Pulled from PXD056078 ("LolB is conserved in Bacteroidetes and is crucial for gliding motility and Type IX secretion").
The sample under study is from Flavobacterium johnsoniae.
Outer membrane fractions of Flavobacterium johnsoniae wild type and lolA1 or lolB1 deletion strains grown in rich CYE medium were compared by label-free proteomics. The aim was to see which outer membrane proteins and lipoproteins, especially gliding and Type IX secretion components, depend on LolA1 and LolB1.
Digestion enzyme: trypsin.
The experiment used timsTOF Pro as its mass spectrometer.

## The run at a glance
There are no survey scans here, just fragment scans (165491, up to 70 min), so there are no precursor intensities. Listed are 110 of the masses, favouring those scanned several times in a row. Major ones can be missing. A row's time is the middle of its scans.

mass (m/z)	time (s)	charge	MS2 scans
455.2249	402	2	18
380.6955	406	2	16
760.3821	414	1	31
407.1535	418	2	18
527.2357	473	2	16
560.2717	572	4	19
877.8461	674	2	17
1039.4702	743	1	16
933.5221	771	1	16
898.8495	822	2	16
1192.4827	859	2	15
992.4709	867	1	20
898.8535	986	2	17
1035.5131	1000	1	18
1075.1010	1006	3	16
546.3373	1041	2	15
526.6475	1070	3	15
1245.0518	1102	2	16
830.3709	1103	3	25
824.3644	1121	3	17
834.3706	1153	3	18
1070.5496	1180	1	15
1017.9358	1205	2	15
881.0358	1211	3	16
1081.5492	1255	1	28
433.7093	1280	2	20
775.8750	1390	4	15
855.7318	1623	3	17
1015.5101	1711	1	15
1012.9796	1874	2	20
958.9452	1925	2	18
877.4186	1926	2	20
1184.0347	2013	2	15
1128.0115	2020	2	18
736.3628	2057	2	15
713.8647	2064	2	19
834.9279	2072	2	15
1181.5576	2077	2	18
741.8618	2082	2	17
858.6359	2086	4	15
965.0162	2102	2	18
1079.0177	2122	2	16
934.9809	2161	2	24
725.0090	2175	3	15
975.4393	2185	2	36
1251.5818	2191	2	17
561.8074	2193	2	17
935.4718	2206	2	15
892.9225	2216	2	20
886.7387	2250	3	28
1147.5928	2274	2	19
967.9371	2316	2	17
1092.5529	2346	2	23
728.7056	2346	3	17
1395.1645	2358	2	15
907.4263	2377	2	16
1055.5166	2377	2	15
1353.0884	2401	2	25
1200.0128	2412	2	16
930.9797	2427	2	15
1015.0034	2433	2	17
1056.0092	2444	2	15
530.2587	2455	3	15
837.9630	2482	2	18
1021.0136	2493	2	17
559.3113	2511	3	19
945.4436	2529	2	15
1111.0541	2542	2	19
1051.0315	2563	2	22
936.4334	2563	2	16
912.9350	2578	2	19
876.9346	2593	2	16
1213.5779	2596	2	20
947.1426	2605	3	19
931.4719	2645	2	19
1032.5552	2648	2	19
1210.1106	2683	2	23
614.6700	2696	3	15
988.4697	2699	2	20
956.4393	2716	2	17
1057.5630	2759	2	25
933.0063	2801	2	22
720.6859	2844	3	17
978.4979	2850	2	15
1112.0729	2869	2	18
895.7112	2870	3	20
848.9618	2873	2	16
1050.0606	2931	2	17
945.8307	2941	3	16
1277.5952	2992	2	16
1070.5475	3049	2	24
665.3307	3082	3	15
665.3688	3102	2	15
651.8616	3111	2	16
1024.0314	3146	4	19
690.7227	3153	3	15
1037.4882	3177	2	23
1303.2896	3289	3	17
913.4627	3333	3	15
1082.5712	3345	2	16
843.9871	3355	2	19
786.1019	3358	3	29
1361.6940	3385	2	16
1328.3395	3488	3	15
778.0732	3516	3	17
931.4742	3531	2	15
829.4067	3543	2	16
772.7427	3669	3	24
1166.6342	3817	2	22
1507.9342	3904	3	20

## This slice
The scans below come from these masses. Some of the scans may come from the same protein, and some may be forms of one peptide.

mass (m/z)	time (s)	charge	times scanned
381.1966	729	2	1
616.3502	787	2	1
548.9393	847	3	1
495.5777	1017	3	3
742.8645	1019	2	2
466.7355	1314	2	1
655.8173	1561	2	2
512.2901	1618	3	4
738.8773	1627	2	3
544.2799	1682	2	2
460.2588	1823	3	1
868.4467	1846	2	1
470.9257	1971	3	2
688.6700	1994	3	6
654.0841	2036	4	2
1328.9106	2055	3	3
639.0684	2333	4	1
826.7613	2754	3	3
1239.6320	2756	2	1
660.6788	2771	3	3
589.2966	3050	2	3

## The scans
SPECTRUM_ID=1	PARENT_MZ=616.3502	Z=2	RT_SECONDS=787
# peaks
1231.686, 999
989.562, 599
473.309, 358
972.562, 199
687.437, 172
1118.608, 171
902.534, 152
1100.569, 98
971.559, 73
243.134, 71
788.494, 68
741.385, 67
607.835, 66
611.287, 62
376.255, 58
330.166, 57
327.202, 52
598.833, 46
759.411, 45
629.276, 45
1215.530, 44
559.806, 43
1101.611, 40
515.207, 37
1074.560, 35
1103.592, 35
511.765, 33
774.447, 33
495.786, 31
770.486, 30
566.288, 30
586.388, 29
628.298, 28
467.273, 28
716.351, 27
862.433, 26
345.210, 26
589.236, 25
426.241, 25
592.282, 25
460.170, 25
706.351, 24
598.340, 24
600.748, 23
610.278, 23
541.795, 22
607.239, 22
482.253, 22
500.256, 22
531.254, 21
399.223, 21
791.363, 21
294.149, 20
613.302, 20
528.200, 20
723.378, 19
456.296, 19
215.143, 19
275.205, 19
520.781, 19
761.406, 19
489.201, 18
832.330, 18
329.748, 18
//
Hits:
* IESNTTIPTKK [99%]
Interpreted peaks: y2 at 275.205; y3 at 376.255; y4 at 473.309; y5 at 586.388; y6 at 687.437; y7 at 788.494; y8 at 902.534; y9 at 989.562; y10 at 1118.608; y10^2 at 559.806; b2 at 243.134; b3 at 330.166; y7-H2O at 770.486; y9-H2O at 971.559; b6-H2O at 628.298; b6-NH3 at 629.276; b7-H2O at 741.385; a2 at 215.143; prec-NH3^2 at 607.835; prec at 1231.686; internal PTK at 327.202

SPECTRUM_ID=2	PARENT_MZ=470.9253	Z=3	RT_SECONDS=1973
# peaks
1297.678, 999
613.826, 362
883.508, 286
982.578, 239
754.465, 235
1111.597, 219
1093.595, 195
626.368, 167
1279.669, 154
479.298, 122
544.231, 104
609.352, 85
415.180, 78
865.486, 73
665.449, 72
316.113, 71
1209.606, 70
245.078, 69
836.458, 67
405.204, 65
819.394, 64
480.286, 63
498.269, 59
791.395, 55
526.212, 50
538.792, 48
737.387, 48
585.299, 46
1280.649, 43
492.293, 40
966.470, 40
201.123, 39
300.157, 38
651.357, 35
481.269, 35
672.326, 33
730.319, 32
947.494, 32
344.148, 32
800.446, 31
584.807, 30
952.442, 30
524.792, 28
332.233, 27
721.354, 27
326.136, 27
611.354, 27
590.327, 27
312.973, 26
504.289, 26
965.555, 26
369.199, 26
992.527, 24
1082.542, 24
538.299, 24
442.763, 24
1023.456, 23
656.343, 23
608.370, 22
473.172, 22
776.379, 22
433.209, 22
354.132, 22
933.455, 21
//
Hits:
* IADEVEKFFGKK [99%]
Interpreted peaks: y3 at 332.233; y4 at 479.298; y5 at 626.368; y6 at 754.465; y7 at 883.508; y8 at 982.578; y10^2 at 613.826; y11 at 1297.678; b3 at 300.157; y7-H2O at 865.486; y8-NH3 at 965.555; y10-NH3 at 1209.606; y11-H2O at 1279.669; y11-NH3 at 1280.649; internal DE at 245.078; internal ADE at 316.113; internal DEV-H2O at 326.136; internal DEV at 344.148

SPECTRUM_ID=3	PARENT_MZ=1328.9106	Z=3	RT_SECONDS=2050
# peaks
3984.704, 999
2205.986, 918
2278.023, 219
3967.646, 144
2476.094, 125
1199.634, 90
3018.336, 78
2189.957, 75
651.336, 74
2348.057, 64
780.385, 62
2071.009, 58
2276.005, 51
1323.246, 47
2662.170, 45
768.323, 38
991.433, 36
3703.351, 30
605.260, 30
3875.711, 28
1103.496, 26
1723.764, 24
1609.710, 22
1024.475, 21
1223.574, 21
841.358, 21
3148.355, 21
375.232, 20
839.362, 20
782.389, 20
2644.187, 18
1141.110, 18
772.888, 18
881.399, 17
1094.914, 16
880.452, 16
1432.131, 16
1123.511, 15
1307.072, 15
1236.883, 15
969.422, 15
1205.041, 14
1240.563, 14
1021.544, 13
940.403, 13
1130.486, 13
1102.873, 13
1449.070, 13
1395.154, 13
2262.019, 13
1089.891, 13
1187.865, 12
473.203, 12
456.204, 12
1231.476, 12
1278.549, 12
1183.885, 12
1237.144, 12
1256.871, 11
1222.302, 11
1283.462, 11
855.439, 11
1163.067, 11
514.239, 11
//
Hits:
* TATEAMYAQGGDQGQQAAPQQEQSGDNVEDVEFEEVK [90%]
Interpreted peaks: y5 at 651.336; y6 at 780.385; y9 at 1123.511; y15 at 1723.764; y19 at 2205.986; y19^2 at 1103.496; y21 at 2348.057; y22 at 2476.094; y28 at 3018.336; b6 at 605.260; b7 at 768.323; b8 at 839.362; y20-NH3^2 at 1130.486; y24-NH3 at 2644.187; b5-H2O at 456.204; prec-NH3^3 at 1323.246; internal QEQS at 473.203

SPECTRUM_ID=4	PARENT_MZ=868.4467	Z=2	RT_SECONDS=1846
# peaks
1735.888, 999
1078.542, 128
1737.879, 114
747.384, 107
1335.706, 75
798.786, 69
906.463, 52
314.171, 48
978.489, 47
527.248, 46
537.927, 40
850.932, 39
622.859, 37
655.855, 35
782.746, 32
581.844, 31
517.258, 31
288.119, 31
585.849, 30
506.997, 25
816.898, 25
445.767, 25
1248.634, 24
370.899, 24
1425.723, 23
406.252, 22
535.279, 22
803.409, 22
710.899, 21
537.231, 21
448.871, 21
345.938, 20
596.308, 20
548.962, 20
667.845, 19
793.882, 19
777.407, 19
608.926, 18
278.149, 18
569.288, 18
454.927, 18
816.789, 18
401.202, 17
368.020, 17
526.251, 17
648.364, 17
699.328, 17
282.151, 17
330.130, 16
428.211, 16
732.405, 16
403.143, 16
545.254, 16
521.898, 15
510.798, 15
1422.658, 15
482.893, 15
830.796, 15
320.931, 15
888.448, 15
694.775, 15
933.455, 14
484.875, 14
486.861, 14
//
Hits:
* IEASSGLTAEEIEKMK [99%]
Interpreted peaks: y2 at 278.149; y3 at 406.252; y5 at 648.364; y6 at 777.407; y7 at 906.463; y9 at 1078.542; y10^2 at 596.308; y11 at 1248.634; y12 at 1335.706; y14^2 at 747.384; b3 at 314.171; b4 at 401.202; b6 at 545.254; y7-H2O at 888.448; b6-H2O at 527.248; a6 at 517.258; internal EAS at 288.119; internal AEE at 330.130

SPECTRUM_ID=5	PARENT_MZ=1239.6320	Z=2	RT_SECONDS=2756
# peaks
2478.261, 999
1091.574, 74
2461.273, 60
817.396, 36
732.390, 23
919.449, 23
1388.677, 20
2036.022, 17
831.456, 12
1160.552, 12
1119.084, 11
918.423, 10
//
Hits:
* IELSSSAETEINLPYVTATASGPK [90%]
Interpreted peaks: y8 at 732.390; y9 at 831.456; y11 at 1091.574; y20 at 2036.022; b8 at 817.396; prec at 2478.261

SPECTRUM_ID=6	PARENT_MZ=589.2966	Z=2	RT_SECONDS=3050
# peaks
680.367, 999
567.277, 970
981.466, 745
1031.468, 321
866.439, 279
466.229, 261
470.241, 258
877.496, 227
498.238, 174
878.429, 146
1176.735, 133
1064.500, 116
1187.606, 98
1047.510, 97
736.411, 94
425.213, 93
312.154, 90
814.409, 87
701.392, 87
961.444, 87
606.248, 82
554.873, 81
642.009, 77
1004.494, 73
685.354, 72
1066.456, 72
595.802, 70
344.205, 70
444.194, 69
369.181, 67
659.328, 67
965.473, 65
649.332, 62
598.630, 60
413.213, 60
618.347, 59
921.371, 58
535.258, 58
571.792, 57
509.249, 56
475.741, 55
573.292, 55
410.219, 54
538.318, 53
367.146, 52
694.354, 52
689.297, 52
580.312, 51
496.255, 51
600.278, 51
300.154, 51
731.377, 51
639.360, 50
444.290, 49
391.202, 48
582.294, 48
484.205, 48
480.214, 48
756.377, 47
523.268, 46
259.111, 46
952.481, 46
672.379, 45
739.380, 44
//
Hits:
* DRPELQEYK [85%]
Interpreted peaks: y4 at 567.277; y5 at 680.367; b3 at 369.181; b4 at 498.238; b6 at 739.380; b8 at 1031.468; y8-NH3^2 at 523.268; b4-H2O at 480.214; a4 at 470.241

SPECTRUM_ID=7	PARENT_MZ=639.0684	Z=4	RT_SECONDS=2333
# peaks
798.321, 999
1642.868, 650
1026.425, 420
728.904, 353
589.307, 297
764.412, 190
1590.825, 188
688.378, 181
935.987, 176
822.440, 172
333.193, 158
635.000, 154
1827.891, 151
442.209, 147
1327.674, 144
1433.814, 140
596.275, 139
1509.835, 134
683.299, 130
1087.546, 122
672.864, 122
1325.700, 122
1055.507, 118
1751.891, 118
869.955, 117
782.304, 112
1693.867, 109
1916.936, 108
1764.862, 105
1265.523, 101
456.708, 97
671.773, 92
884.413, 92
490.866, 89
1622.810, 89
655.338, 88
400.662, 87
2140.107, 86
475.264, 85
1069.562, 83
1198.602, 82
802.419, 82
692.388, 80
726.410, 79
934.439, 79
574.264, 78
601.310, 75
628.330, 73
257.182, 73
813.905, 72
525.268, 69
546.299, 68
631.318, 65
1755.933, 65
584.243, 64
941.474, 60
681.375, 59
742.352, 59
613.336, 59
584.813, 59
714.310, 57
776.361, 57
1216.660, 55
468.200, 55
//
Hits:
* MAHQSQDLDAIQKGLDNVNAAWK [99%]
Interpreted peaks: y2 at 333.193; y4 at 475.264; y5 at 589.307; y6 at 688.378; y7 at 802.419; y10 at 1087.546; y13^2 at 728.904; y14^2 at 764.412; y15 at 1642.868; y16 at 1755.933; y17^2 at 935.987; b4 at 468.200; b6 at 683.299; b7 at 798.321; b9 at 1026.425; y10-H2O at 1069.562; y11-NH3 at 1198.602; y12-H2O at 1325.700; y14-H2O at 1509.835; y16-NH3^2 at 869.955

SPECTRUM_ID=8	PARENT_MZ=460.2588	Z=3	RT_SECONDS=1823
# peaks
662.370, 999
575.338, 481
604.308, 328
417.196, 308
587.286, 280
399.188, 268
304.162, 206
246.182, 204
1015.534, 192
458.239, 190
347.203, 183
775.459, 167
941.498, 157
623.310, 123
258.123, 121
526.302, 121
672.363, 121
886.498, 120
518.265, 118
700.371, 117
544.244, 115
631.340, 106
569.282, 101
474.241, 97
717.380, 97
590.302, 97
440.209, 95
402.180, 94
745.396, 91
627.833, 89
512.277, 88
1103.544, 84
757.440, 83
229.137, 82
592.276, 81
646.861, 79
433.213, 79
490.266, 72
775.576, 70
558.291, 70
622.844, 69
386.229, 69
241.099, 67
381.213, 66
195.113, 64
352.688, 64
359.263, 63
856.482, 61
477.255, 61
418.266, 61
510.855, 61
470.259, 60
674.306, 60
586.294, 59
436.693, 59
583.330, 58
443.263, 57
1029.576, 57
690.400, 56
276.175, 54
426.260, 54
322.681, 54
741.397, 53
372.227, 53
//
Hits:
* AKFEQLSDTLVK [99%]
Interpreted peaks: y2 at 246.182; y3 at 359.263; y5 at 575.338; y6 at 662.370; y7 at 775.459; b3 at 347.203; b5 at 604.308; b6 at 717.380; y6-H2O^2 at 322.681; y7-H2O at 757.440; y8-NH3 at 886.498; y8-H2O^2 at 443.263; y9-NH3 at 1015.534; b4-H2O at 458.239; b5-H2O at 586.294; b5-NH3 at 587.286; b6-NH3 at 700.371; b10-H2O^2 at 558.291; internal LSDT at 417.196

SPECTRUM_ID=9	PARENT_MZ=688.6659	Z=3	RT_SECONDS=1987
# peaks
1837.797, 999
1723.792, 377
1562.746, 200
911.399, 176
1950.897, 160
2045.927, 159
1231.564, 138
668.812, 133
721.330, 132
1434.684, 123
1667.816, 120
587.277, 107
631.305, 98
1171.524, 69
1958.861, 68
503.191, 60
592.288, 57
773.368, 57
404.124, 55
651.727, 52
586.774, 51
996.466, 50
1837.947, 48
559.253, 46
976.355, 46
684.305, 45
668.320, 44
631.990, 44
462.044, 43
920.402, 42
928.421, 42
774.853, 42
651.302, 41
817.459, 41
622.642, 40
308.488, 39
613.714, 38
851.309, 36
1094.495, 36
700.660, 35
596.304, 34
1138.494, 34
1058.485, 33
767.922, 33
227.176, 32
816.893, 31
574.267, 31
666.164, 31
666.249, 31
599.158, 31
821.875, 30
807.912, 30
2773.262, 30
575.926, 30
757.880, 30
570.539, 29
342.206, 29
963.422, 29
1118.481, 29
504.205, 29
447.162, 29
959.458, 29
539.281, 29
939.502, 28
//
Hits:
* LLDC(+57.02)QVYNSHLESLGC(+57.02)R [99%]
Interpreted peaks: y5 at 592.288; y6 at 721.330; y10^2 at 586.774; y11^2 at 668.320; y12 at 1434.684; y13 at 1562.746; y15 at 1837.797; y16 at 1950.897; b2 at 227.176; b3 at 342.206; y13-NH3^2 at 773.368; internal DC(+57.02)Q at 404.124; internal DC(+57.02)QV at 503.191

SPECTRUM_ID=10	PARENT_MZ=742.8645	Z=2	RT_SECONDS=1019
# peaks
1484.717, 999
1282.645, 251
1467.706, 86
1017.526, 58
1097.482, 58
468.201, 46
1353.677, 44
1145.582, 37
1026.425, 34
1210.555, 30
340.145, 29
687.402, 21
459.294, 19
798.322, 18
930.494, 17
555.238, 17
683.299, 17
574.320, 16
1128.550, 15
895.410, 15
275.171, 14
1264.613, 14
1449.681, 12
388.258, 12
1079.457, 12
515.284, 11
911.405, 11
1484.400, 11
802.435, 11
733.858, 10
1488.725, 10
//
Against scan 7, the neutral mass is about 1068.53 Da lighter. Shared peaks include that scan's b4, b6, b7 and b9. Moved by the same mass: that scan's y16 to 687.402 (y6 here).
Hits:
* MAHQSQDLDAIQK [99%]
Interpreted peaks: y2 at 275.171; y3 at 388.258; y4 at 459.294; y5 at 574.320; y6 at 687.402; y7 at 802.435; y8 at 930.494; y9 at 1017.526; y10 at 1145.582; y11 at 1282.645; y12 at 1353.677; b3 at 340.145; b4 at 468.201; b5 at 555.238; b6 at 683.299; b7 at 798.322; b8 at 911.405; b9 at 1026.425; b10 at 1097.482; b11 at 1210.555; y10-NH3 at 1128.550; b10-H2O at 1079.457; prec-H2O^2 at 733.858; prec at 1484.717

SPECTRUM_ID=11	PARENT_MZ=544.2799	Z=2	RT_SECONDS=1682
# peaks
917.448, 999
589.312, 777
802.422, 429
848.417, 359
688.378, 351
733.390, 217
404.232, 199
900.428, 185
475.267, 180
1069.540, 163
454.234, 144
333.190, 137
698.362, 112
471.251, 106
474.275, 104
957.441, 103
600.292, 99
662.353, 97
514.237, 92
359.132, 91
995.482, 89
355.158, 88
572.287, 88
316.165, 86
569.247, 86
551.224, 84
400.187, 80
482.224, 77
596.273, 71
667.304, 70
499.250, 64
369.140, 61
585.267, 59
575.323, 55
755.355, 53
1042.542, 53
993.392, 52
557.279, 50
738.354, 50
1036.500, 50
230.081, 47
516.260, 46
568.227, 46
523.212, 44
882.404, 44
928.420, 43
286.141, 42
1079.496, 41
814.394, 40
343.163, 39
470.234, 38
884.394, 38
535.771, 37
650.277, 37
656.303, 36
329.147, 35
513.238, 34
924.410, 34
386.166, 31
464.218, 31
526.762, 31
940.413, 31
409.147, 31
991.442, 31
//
Against scan 7, the neutral mass is about 1465.70 Da lighter. Shared peaks include scan 7's y2, y4, y5, y6 and y7.
Hits:
* GLDNVNAAWK [99%]
Interpreted peaks: y2 at 333.190; y3 at 404.232; y4 at 475.267; y5 at 589.312; y6 at 688.378; y7 at 802.422; y8 at 917.448; b3 at 286.141; b4 at 400.187; b5 at 499.250; b8 at 755.355; y2-NH3 at 316.165; y5-NH3 at 572.287; y8-NH3 at 900.428; b5-NH3 at 482.224; b6-NH3 at 596.273; b7-NH3 at 667.304; b8-NH3 at 738.354; b9-NH3 at 924.410; prec-NH3^2 at 535.771; internal DNV at 329.147; internal LDN at 343.163

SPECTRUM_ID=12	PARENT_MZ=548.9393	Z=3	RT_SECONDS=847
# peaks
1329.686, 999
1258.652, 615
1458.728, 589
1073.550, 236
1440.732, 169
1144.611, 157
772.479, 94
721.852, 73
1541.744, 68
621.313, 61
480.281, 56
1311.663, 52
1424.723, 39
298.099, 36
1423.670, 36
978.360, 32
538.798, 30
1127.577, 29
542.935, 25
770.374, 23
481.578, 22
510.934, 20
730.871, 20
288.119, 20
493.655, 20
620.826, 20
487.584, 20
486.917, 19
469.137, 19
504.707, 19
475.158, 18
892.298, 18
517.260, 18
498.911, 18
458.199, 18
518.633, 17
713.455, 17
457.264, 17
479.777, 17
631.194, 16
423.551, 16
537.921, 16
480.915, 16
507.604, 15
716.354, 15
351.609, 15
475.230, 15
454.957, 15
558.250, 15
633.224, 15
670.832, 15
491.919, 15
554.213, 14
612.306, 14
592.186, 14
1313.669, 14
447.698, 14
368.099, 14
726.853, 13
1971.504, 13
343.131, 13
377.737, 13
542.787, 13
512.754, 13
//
Hits:
* DAEANADADRIAKER [99%]
Interpreted peaks: y6 at 772.479; y8^2 at 479.777; y10 at 1144.611; y11 at 1258.652; y12 at 1329.686; y13 at 1458.728; y13^3 at 486.917; y6-H2O^2 at 377.737; y10-NH3 at 1127.577; y11-H2O^2 at 620.826; y11-NH3^2 at 621.313; y13-H2O at 1440.732; a3 at 288.119; prec-H2O^3 at 542.935; internal DADR at 458.199

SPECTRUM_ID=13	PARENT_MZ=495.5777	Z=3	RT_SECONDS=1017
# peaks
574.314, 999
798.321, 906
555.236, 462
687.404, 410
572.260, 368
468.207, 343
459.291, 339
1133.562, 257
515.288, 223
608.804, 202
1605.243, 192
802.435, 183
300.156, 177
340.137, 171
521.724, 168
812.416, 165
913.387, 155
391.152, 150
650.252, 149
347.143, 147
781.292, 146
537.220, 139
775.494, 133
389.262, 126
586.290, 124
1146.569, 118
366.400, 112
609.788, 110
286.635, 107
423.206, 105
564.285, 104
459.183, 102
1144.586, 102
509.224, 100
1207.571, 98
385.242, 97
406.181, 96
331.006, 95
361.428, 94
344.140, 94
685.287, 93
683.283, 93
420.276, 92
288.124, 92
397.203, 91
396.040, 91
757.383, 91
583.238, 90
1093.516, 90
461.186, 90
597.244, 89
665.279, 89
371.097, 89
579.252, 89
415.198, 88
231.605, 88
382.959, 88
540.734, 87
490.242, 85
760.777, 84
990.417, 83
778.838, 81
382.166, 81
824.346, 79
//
The same neutral mass as scan 10, in a different charge state and at about the same time. The peaks in common include that scan's b4, b5, b6, b7, y4, y5, y6 and y7.
Hits:
* MAHQSQDLDAIQK [99%]
Interpreted peaks: y4 at 459.291; y5 at 574.314; y6 at 687.404; y7 at 802.435; b3 at 340.137; b4 at 468.207; b5 at 555.236; b6 at 683.283; b7 at 798.321; y10-H2O^2 at 564.285; b5-H2O at 537.220; b6-H2O at 665.279; b7-NH3 at 781.292; b7-NH3^2 at 391.152; b10-NH3^2 at 540.734; internal LDA at 300.156; internal QSQD at 459.183

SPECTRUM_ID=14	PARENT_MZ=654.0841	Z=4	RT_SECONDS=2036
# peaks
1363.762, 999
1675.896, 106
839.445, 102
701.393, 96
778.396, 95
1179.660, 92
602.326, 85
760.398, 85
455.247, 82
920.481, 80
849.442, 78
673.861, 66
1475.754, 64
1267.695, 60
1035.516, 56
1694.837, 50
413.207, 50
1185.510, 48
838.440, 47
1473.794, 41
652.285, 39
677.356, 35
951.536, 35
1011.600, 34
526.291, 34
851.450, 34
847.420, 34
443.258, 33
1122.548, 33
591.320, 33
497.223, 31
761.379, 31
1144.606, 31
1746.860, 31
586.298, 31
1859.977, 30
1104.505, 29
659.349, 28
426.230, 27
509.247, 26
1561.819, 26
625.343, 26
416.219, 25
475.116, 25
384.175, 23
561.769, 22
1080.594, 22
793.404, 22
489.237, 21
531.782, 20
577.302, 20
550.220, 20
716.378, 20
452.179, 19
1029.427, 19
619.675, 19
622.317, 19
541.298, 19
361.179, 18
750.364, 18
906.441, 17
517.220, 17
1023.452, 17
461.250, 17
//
Hits:
* KSQVFSTAADSQPSVEIHVLQGER [99%]
Interpreted peaks: y3 at 361.179; y4 at 489.237; y5 at 602.326; y6 at 701.393; y7 at 838.440; y8 at 951.536; y9 at 1080.594; y10 at 1179.660; y12^3 at 455.247; y15^2 at 847.420; b4 at 443.258; b6 at 677.356; b7 at 778.396; b8 at 849.442; b9 at 920.481; b10 at 1035.516; b11 at 1122.548; b11^2 at 561.769; y9-H2O^2 at 531.782; y12-NH3^2 at 673.861; y13-H2O at 1473.794; y14-NH3 at 1561.819; y16-H2O at 1746.860; b4-NH3 at 426.230; b6-H2O at 659.349; b7-H2O at 760.398; b7-NH3 at 761.379; b8-H2O^2 at 416.219; b10-H2O^2 at 509.247

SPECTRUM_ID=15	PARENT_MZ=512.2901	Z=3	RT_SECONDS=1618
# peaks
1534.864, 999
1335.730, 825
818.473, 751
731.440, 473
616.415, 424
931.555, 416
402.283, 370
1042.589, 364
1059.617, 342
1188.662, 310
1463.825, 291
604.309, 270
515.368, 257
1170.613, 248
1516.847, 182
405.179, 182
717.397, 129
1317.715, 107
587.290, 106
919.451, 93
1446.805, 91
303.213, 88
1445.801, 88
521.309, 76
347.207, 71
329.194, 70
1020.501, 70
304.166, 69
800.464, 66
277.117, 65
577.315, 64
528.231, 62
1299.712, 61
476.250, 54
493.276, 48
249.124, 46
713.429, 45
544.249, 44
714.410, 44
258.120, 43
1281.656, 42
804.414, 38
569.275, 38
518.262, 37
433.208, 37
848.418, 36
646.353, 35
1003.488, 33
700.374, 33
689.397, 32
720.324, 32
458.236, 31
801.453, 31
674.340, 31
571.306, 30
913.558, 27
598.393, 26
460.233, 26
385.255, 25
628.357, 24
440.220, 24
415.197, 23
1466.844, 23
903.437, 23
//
Relative to scan 8, this peptide measures about 156.09 Da heavier. The peaks in common include scan 8's b3, b5 and b6. Shifted by that mass: that scan's y2 to 402.283 (y3 here), y3 to 515.368 (y4 here), y5 to 731.440 (y6 here), y6 to 818.473 (y7 here), y7 to 931.555 (y8 here).
Hits:
* AKFEQLSDTLVKR [99%]
Interpreted peaks: y2 at 303.213; y3 at 402.283; y4 at 515.368; y5 at 616.415; y6 at 731.440; y7 at 818.473; y8 at 931.555; y9 at 1059.617; y10 at 1188.662; y11 at 1335.730; y12 at 1463.825; b3 at 347.207; b4 at 476.250; b5 at 604.309; b6 at 717.397; b8 at 919.451; b8^2 at 460.233; b9 at 1020.501; y3-NH3 at 385.255; y6-H2O at 713.429; y6-NH3 at 714.410; y7-H2O at 800.464; y7-NH3 at 801.453; y8-H2O at 913.558; y9-NH3 at 1042.589; y9-H2O^2 at 521.309; y11-H2O at 1317.715; y12-H2O at 1445.801; y12-NH3 at 1446.805; b3-H2O at 329.194; b4-H2O at 458.236; b5-NH3 at 587.290; b6-NH3 at 700.374; a6 at 689.397; prec at 1534.864; internal FE-CO at 249.124; internal FE at 277.117; internal FEQ at 405.179; internal FEQL at 518.262

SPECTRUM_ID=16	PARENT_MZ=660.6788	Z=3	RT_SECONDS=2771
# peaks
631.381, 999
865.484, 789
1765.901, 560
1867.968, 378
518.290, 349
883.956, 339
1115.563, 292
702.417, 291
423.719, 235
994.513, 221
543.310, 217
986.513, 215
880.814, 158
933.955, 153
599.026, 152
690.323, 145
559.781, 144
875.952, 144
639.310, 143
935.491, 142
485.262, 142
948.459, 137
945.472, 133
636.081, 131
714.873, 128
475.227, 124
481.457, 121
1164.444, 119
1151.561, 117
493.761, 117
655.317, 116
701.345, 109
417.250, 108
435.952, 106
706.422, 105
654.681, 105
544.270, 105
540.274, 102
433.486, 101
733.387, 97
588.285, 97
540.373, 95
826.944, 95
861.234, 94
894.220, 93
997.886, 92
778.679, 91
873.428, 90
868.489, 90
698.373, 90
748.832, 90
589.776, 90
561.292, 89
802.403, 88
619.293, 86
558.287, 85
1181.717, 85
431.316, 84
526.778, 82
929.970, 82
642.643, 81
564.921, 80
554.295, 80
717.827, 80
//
Hits:
* LTDDQKTAIEYALTELR [99%]
Interpreted peaks: y3 at 417.250; y4 at 518.290; y5 at 631.381; y6 at 702.417; y7 at 865.484; y8 at 994.513; y9^2 at 554.295; y15 at 1765.901; b6 at 701.345; b7 at 802.403; b8 at 873.428; b9 at 986.513; b9^2 at 493.761; b10 at 1115.563; b10^2 at 558.287; prec-H2O^3 at 654.681

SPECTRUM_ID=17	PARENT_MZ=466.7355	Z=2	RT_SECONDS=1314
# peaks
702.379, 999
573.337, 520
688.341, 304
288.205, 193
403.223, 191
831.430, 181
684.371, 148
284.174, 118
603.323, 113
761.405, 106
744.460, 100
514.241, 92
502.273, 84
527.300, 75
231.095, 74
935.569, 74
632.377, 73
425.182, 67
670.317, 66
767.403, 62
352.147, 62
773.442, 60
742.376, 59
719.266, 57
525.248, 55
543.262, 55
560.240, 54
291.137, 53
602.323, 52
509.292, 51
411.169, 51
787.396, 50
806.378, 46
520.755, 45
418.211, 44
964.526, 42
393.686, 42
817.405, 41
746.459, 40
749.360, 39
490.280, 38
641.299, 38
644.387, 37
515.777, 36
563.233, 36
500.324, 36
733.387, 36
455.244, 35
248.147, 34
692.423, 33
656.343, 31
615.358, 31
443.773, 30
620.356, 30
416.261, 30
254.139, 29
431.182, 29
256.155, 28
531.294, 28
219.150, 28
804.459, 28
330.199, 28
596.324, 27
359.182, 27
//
Hits:
* TEEGIDLR [99%]
Interpreted peaks: y2 at 288.205; y3 at 403.223; y5 at 573.337; y6 at 702.379; y7 at 831.430; b2 at 231.095; y6-H2O at 684.371

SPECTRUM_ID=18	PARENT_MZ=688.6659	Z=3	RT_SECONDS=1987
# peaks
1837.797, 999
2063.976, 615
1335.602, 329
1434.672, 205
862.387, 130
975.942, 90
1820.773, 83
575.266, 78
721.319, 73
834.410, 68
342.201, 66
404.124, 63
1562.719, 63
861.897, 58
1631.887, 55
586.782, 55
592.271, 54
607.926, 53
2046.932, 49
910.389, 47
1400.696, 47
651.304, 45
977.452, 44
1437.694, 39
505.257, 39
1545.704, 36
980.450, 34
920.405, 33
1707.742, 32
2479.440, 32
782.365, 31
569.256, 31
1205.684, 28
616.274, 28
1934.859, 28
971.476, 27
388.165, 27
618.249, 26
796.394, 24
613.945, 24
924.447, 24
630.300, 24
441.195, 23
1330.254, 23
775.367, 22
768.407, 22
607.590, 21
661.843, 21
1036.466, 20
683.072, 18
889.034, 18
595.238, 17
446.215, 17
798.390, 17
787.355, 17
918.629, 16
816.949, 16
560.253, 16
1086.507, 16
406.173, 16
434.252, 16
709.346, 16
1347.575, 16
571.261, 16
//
The same precursor as scan 9 and at about the same time. The peaks in common include that scan's b3, y6, y10^2, y12, y13 and y15.
Hits:
* LLDC(+57.02)QVYNSHLESLGC(+57.02)R [99%]
Interpreted peaks: y4 at 505.257; y6 at 721.319; y7 at 834.410; y8 at 971.476; y10^2 at 586.782; y11 at 1335.602; y12 at 1434.672; y13 at 1562.719; y14^2 at 861.897; y15 at 1837.797; y16^2 at 975.942; b3 at 342.201; b5 at 630.300; y5-NH3 at 575.266; y13-NH3 at 1545.704; y15-NH3 at 1820.773; y15-H2O^2 at 910.389; internal C(+57.02)QV at 388.165; internal DC(+57.02)Q at 404.124

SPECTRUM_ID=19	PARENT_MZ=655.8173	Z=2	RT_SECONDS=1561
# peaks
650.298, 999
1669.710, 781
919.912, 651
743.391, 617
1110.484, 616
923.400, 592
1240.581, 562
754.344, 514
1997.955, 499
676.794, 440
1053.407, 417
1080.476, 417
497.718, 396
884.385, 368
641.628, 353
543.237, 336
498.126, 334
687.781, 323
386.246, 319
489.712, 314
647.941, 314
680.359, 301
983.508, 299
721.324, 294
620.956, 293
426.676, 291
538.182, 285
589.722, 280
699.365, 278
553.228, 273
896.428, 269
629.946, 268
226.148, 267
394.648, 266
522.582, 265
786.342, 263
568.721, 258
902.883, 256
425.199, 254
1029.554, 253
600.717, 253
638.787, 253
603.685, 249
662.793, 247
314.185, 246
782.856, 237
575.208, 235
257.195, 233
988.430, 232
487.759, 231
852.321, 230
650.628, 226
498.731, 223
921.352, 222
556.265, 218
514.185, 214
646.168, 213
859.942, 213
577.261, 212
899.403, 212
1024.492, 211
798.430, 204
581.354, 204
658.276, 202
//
Hits:
* TVGGIESDETFR [90%]
Interpreted peaks: y6 at 754.344; y8^2 at 498.731; y10 at 1110.484

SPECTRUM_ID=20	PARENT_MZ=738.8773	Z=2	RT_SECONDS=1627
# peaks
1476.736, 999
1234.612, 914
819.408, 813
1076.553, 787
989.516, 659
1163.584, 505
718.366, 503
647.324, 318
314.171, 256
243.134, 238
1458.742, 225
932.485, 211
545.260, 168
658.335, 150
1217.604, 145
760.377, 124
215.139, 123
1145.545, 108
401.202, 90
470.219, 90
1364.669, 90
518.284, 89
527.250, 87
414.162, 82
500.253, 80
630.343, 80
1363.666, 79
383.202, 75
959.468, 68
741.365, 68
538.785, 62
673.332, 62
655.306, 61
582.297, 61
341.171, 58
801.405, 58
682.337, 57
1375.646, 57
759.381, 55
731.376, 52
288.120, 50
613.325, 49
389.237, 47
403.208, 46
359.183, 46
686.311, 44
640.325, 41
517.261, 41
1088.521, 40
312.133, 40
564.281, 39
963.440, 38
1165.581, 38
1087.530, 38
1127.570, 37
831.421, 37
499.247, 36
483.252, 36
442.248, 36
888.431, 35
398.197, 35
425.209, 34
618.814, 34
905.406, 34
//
Against scan 4, this peptide measures about 259.14 Da lighter. Shared peaks include scan 4's b3, b4 and b6. Moved by the same mass: scan 4's y7 to 647.324 (y5 here), y9 to 819.408 (y7 here), y11 to 989.516 (y9 here), y12 to 1076.553 (y10 here).
Hits:
* IEASSGLTAEEIEK [99%]
Interpreted peaks: y3 at 389.237; y4 at 518.284; y5 at 647.324; y6 at 718.366; y7 at 819.408; y8 at 932.485; y9 at 989.516; y10 at 1076.553; y10^2 at 538.785; y11 at 1163.584; y11^2 at 582.297; y12 at 1234.612; y13 at 1363.666; y13^2 at 682.337; b2 at 243.134; b3 at 314.171; b4 at 401.202; b6 at 545.260; b7 at 658.335; b8 at 759.381; b10 at 959.468; b11 at 1088.521; y7-H2O at 801.405; y12-NH3 at 1217.604; y13-H2O^2 at 673.332; b5-H2O at 470.219; b6-H2O at 527.250; b7-H2O at 640.325; b8-H2O at 741.365; a2 at 215.139; a6 at 517.261; a7 at 630.343; prec at 1476.736; internal EAS at 288.120; y13 13C at 1364.669

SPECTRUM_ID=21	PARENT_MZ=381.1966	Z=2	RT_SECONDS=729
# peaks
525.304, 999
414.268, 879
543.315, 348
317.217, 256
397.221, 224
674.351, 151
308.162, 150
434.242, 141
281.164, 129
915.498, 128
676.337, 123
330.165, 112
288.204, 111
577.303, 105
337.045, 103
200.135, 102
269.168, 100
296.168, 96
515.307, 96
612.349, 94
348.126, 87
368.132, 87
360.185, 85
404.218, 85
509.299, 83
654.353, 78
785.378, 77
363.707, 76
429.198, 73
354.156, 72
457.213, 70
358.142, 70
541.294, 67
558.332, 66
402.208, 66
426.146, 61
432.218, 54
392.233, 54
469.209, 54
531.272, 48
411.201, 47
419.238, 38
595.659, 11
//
Hits:
* SMEPVAK [99%]
Interpreted peaks: y3 at 317.217; y4 at 414.268; y5 at 543.315; y6 at 674.351; b3 at 348.126; y5-H2O at 525.304; internal MEP at 358.142; internal MEPV at 457.213

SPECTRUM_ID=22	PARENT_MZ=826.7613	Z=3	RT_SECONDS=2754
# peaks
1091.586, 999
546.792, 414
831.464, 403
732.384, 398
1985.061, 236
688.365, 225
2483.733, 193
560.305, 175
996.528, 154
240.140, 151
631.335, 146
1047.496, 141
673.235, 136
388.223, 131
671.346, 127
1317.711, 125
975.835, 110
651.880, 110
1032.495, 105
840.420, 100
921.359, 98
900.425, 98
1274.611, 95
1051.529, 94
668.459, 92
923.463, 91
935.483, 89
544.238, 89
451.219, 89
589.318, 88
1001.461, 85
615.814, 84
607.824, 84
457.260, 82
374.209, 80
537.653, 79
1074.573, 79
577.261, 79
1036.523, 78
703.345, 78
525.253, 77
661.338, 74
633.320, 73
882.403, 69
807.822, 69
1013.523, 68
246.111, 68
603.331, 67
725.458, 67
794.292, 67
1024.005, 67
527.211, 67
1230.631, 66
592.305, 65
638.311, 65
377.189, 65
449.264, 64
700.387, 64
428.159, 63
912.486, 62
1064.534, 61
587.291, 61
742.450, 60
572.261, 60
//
Same neutral mass as scan 5, at another charge and at about the same time. Shared peaks include scan 5's y8, y9 and y11.
Hits:
* IELSSSAETEINLPYVTATASGPK [90%]
Interpreted peaks: y4 at 388.223; y6 at 560.305; y7 at 631.335; y8 at 732.384; y9 at 831.464; y11 at 1091.586; b7 at 688.365; b10 at 1047.496; b12 at 1274.611; y11-NH3 at 1074.573; b9-H2O at 900.425; internal SSA at 246.111; internal LPY at 374.209

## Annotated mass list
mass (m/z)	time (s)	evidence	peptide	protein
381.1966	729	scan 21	SMEPVAK	dnaK
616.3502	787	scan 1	IESNTTIPTKK	dnaK
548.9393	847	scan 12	DAEANADADRIAKER	dnaK
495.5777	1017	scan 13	MAHQSQDLDAIQK	dnaK
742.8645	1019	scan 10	MAHQSQDLDAIQK	dnaK
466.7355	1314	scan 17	TEEGIDLR	dnaK
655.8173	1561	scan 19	TVGGIESDETFR	SMI1 / KNR4 family (SUKH-1) (A0A1M5THN7)
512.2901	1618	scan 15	AKFEQLSDTLVKR	dnaK
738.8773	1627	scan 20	IEASSGLTAEEIEK	dnaK
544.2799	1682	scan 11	GLDNVNAAWK	dnaK
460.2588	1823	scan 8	AKFEQLSDTLVK	dnaK
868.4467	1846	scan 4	IEASSGLTAEEIEKMK	dnaK
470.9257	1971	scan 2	IADEVEKFFGKK	dnaK
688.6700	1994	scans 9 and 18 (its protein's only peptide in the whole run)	LLDC(+57.02)QVYNSHLESLGC(+57.02)R	aat (rests on one peptide)
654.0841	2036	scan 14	KSQVFSTAADSQPSVEIHVLQGER	dnaK
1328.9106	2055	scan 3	TATEAMYAQGGDQGQQAAPQQEQSGDNVEDVEFEEVK	dnaK
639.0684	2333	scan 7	MAHQSQDLDAIQKGLDNVNAAWK	dnaK
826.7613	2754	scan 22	IELSSSAETEINLPYVTATASGPK	dnaK
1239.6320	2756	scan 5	IELSSSAETEINLPYVTATASGPK	dnaK
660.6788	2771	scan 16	LTDDQKTAIEYALTELR	dnaK
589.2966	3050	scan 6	DRPELQEYK	SMI1 / KNR4 family (SUKH-1) (A0A1M5THN7)

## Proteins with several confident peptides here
- Scans 1, 2, 3, 4, 5, 7, 8, 10, 11, 12, 13, 14, 15, 16, 17, 20, 21 and 22: 16 peptides of Chaperone protein DnaK (dnaK, A5FGL1). These scans cover residues 240-247, 265-288, 297-316, 343-354, 406-439, 495-510, 512-526 and 551-627 of its 627 residues.
- Scans 6 and 19: 2 peptides of SMI1 / KNR4 family (SUKH-1) (SAMN05444388_111125, A0A1M5THN7). These scans cover residues 50-61 and 96-104 of its 194 residues.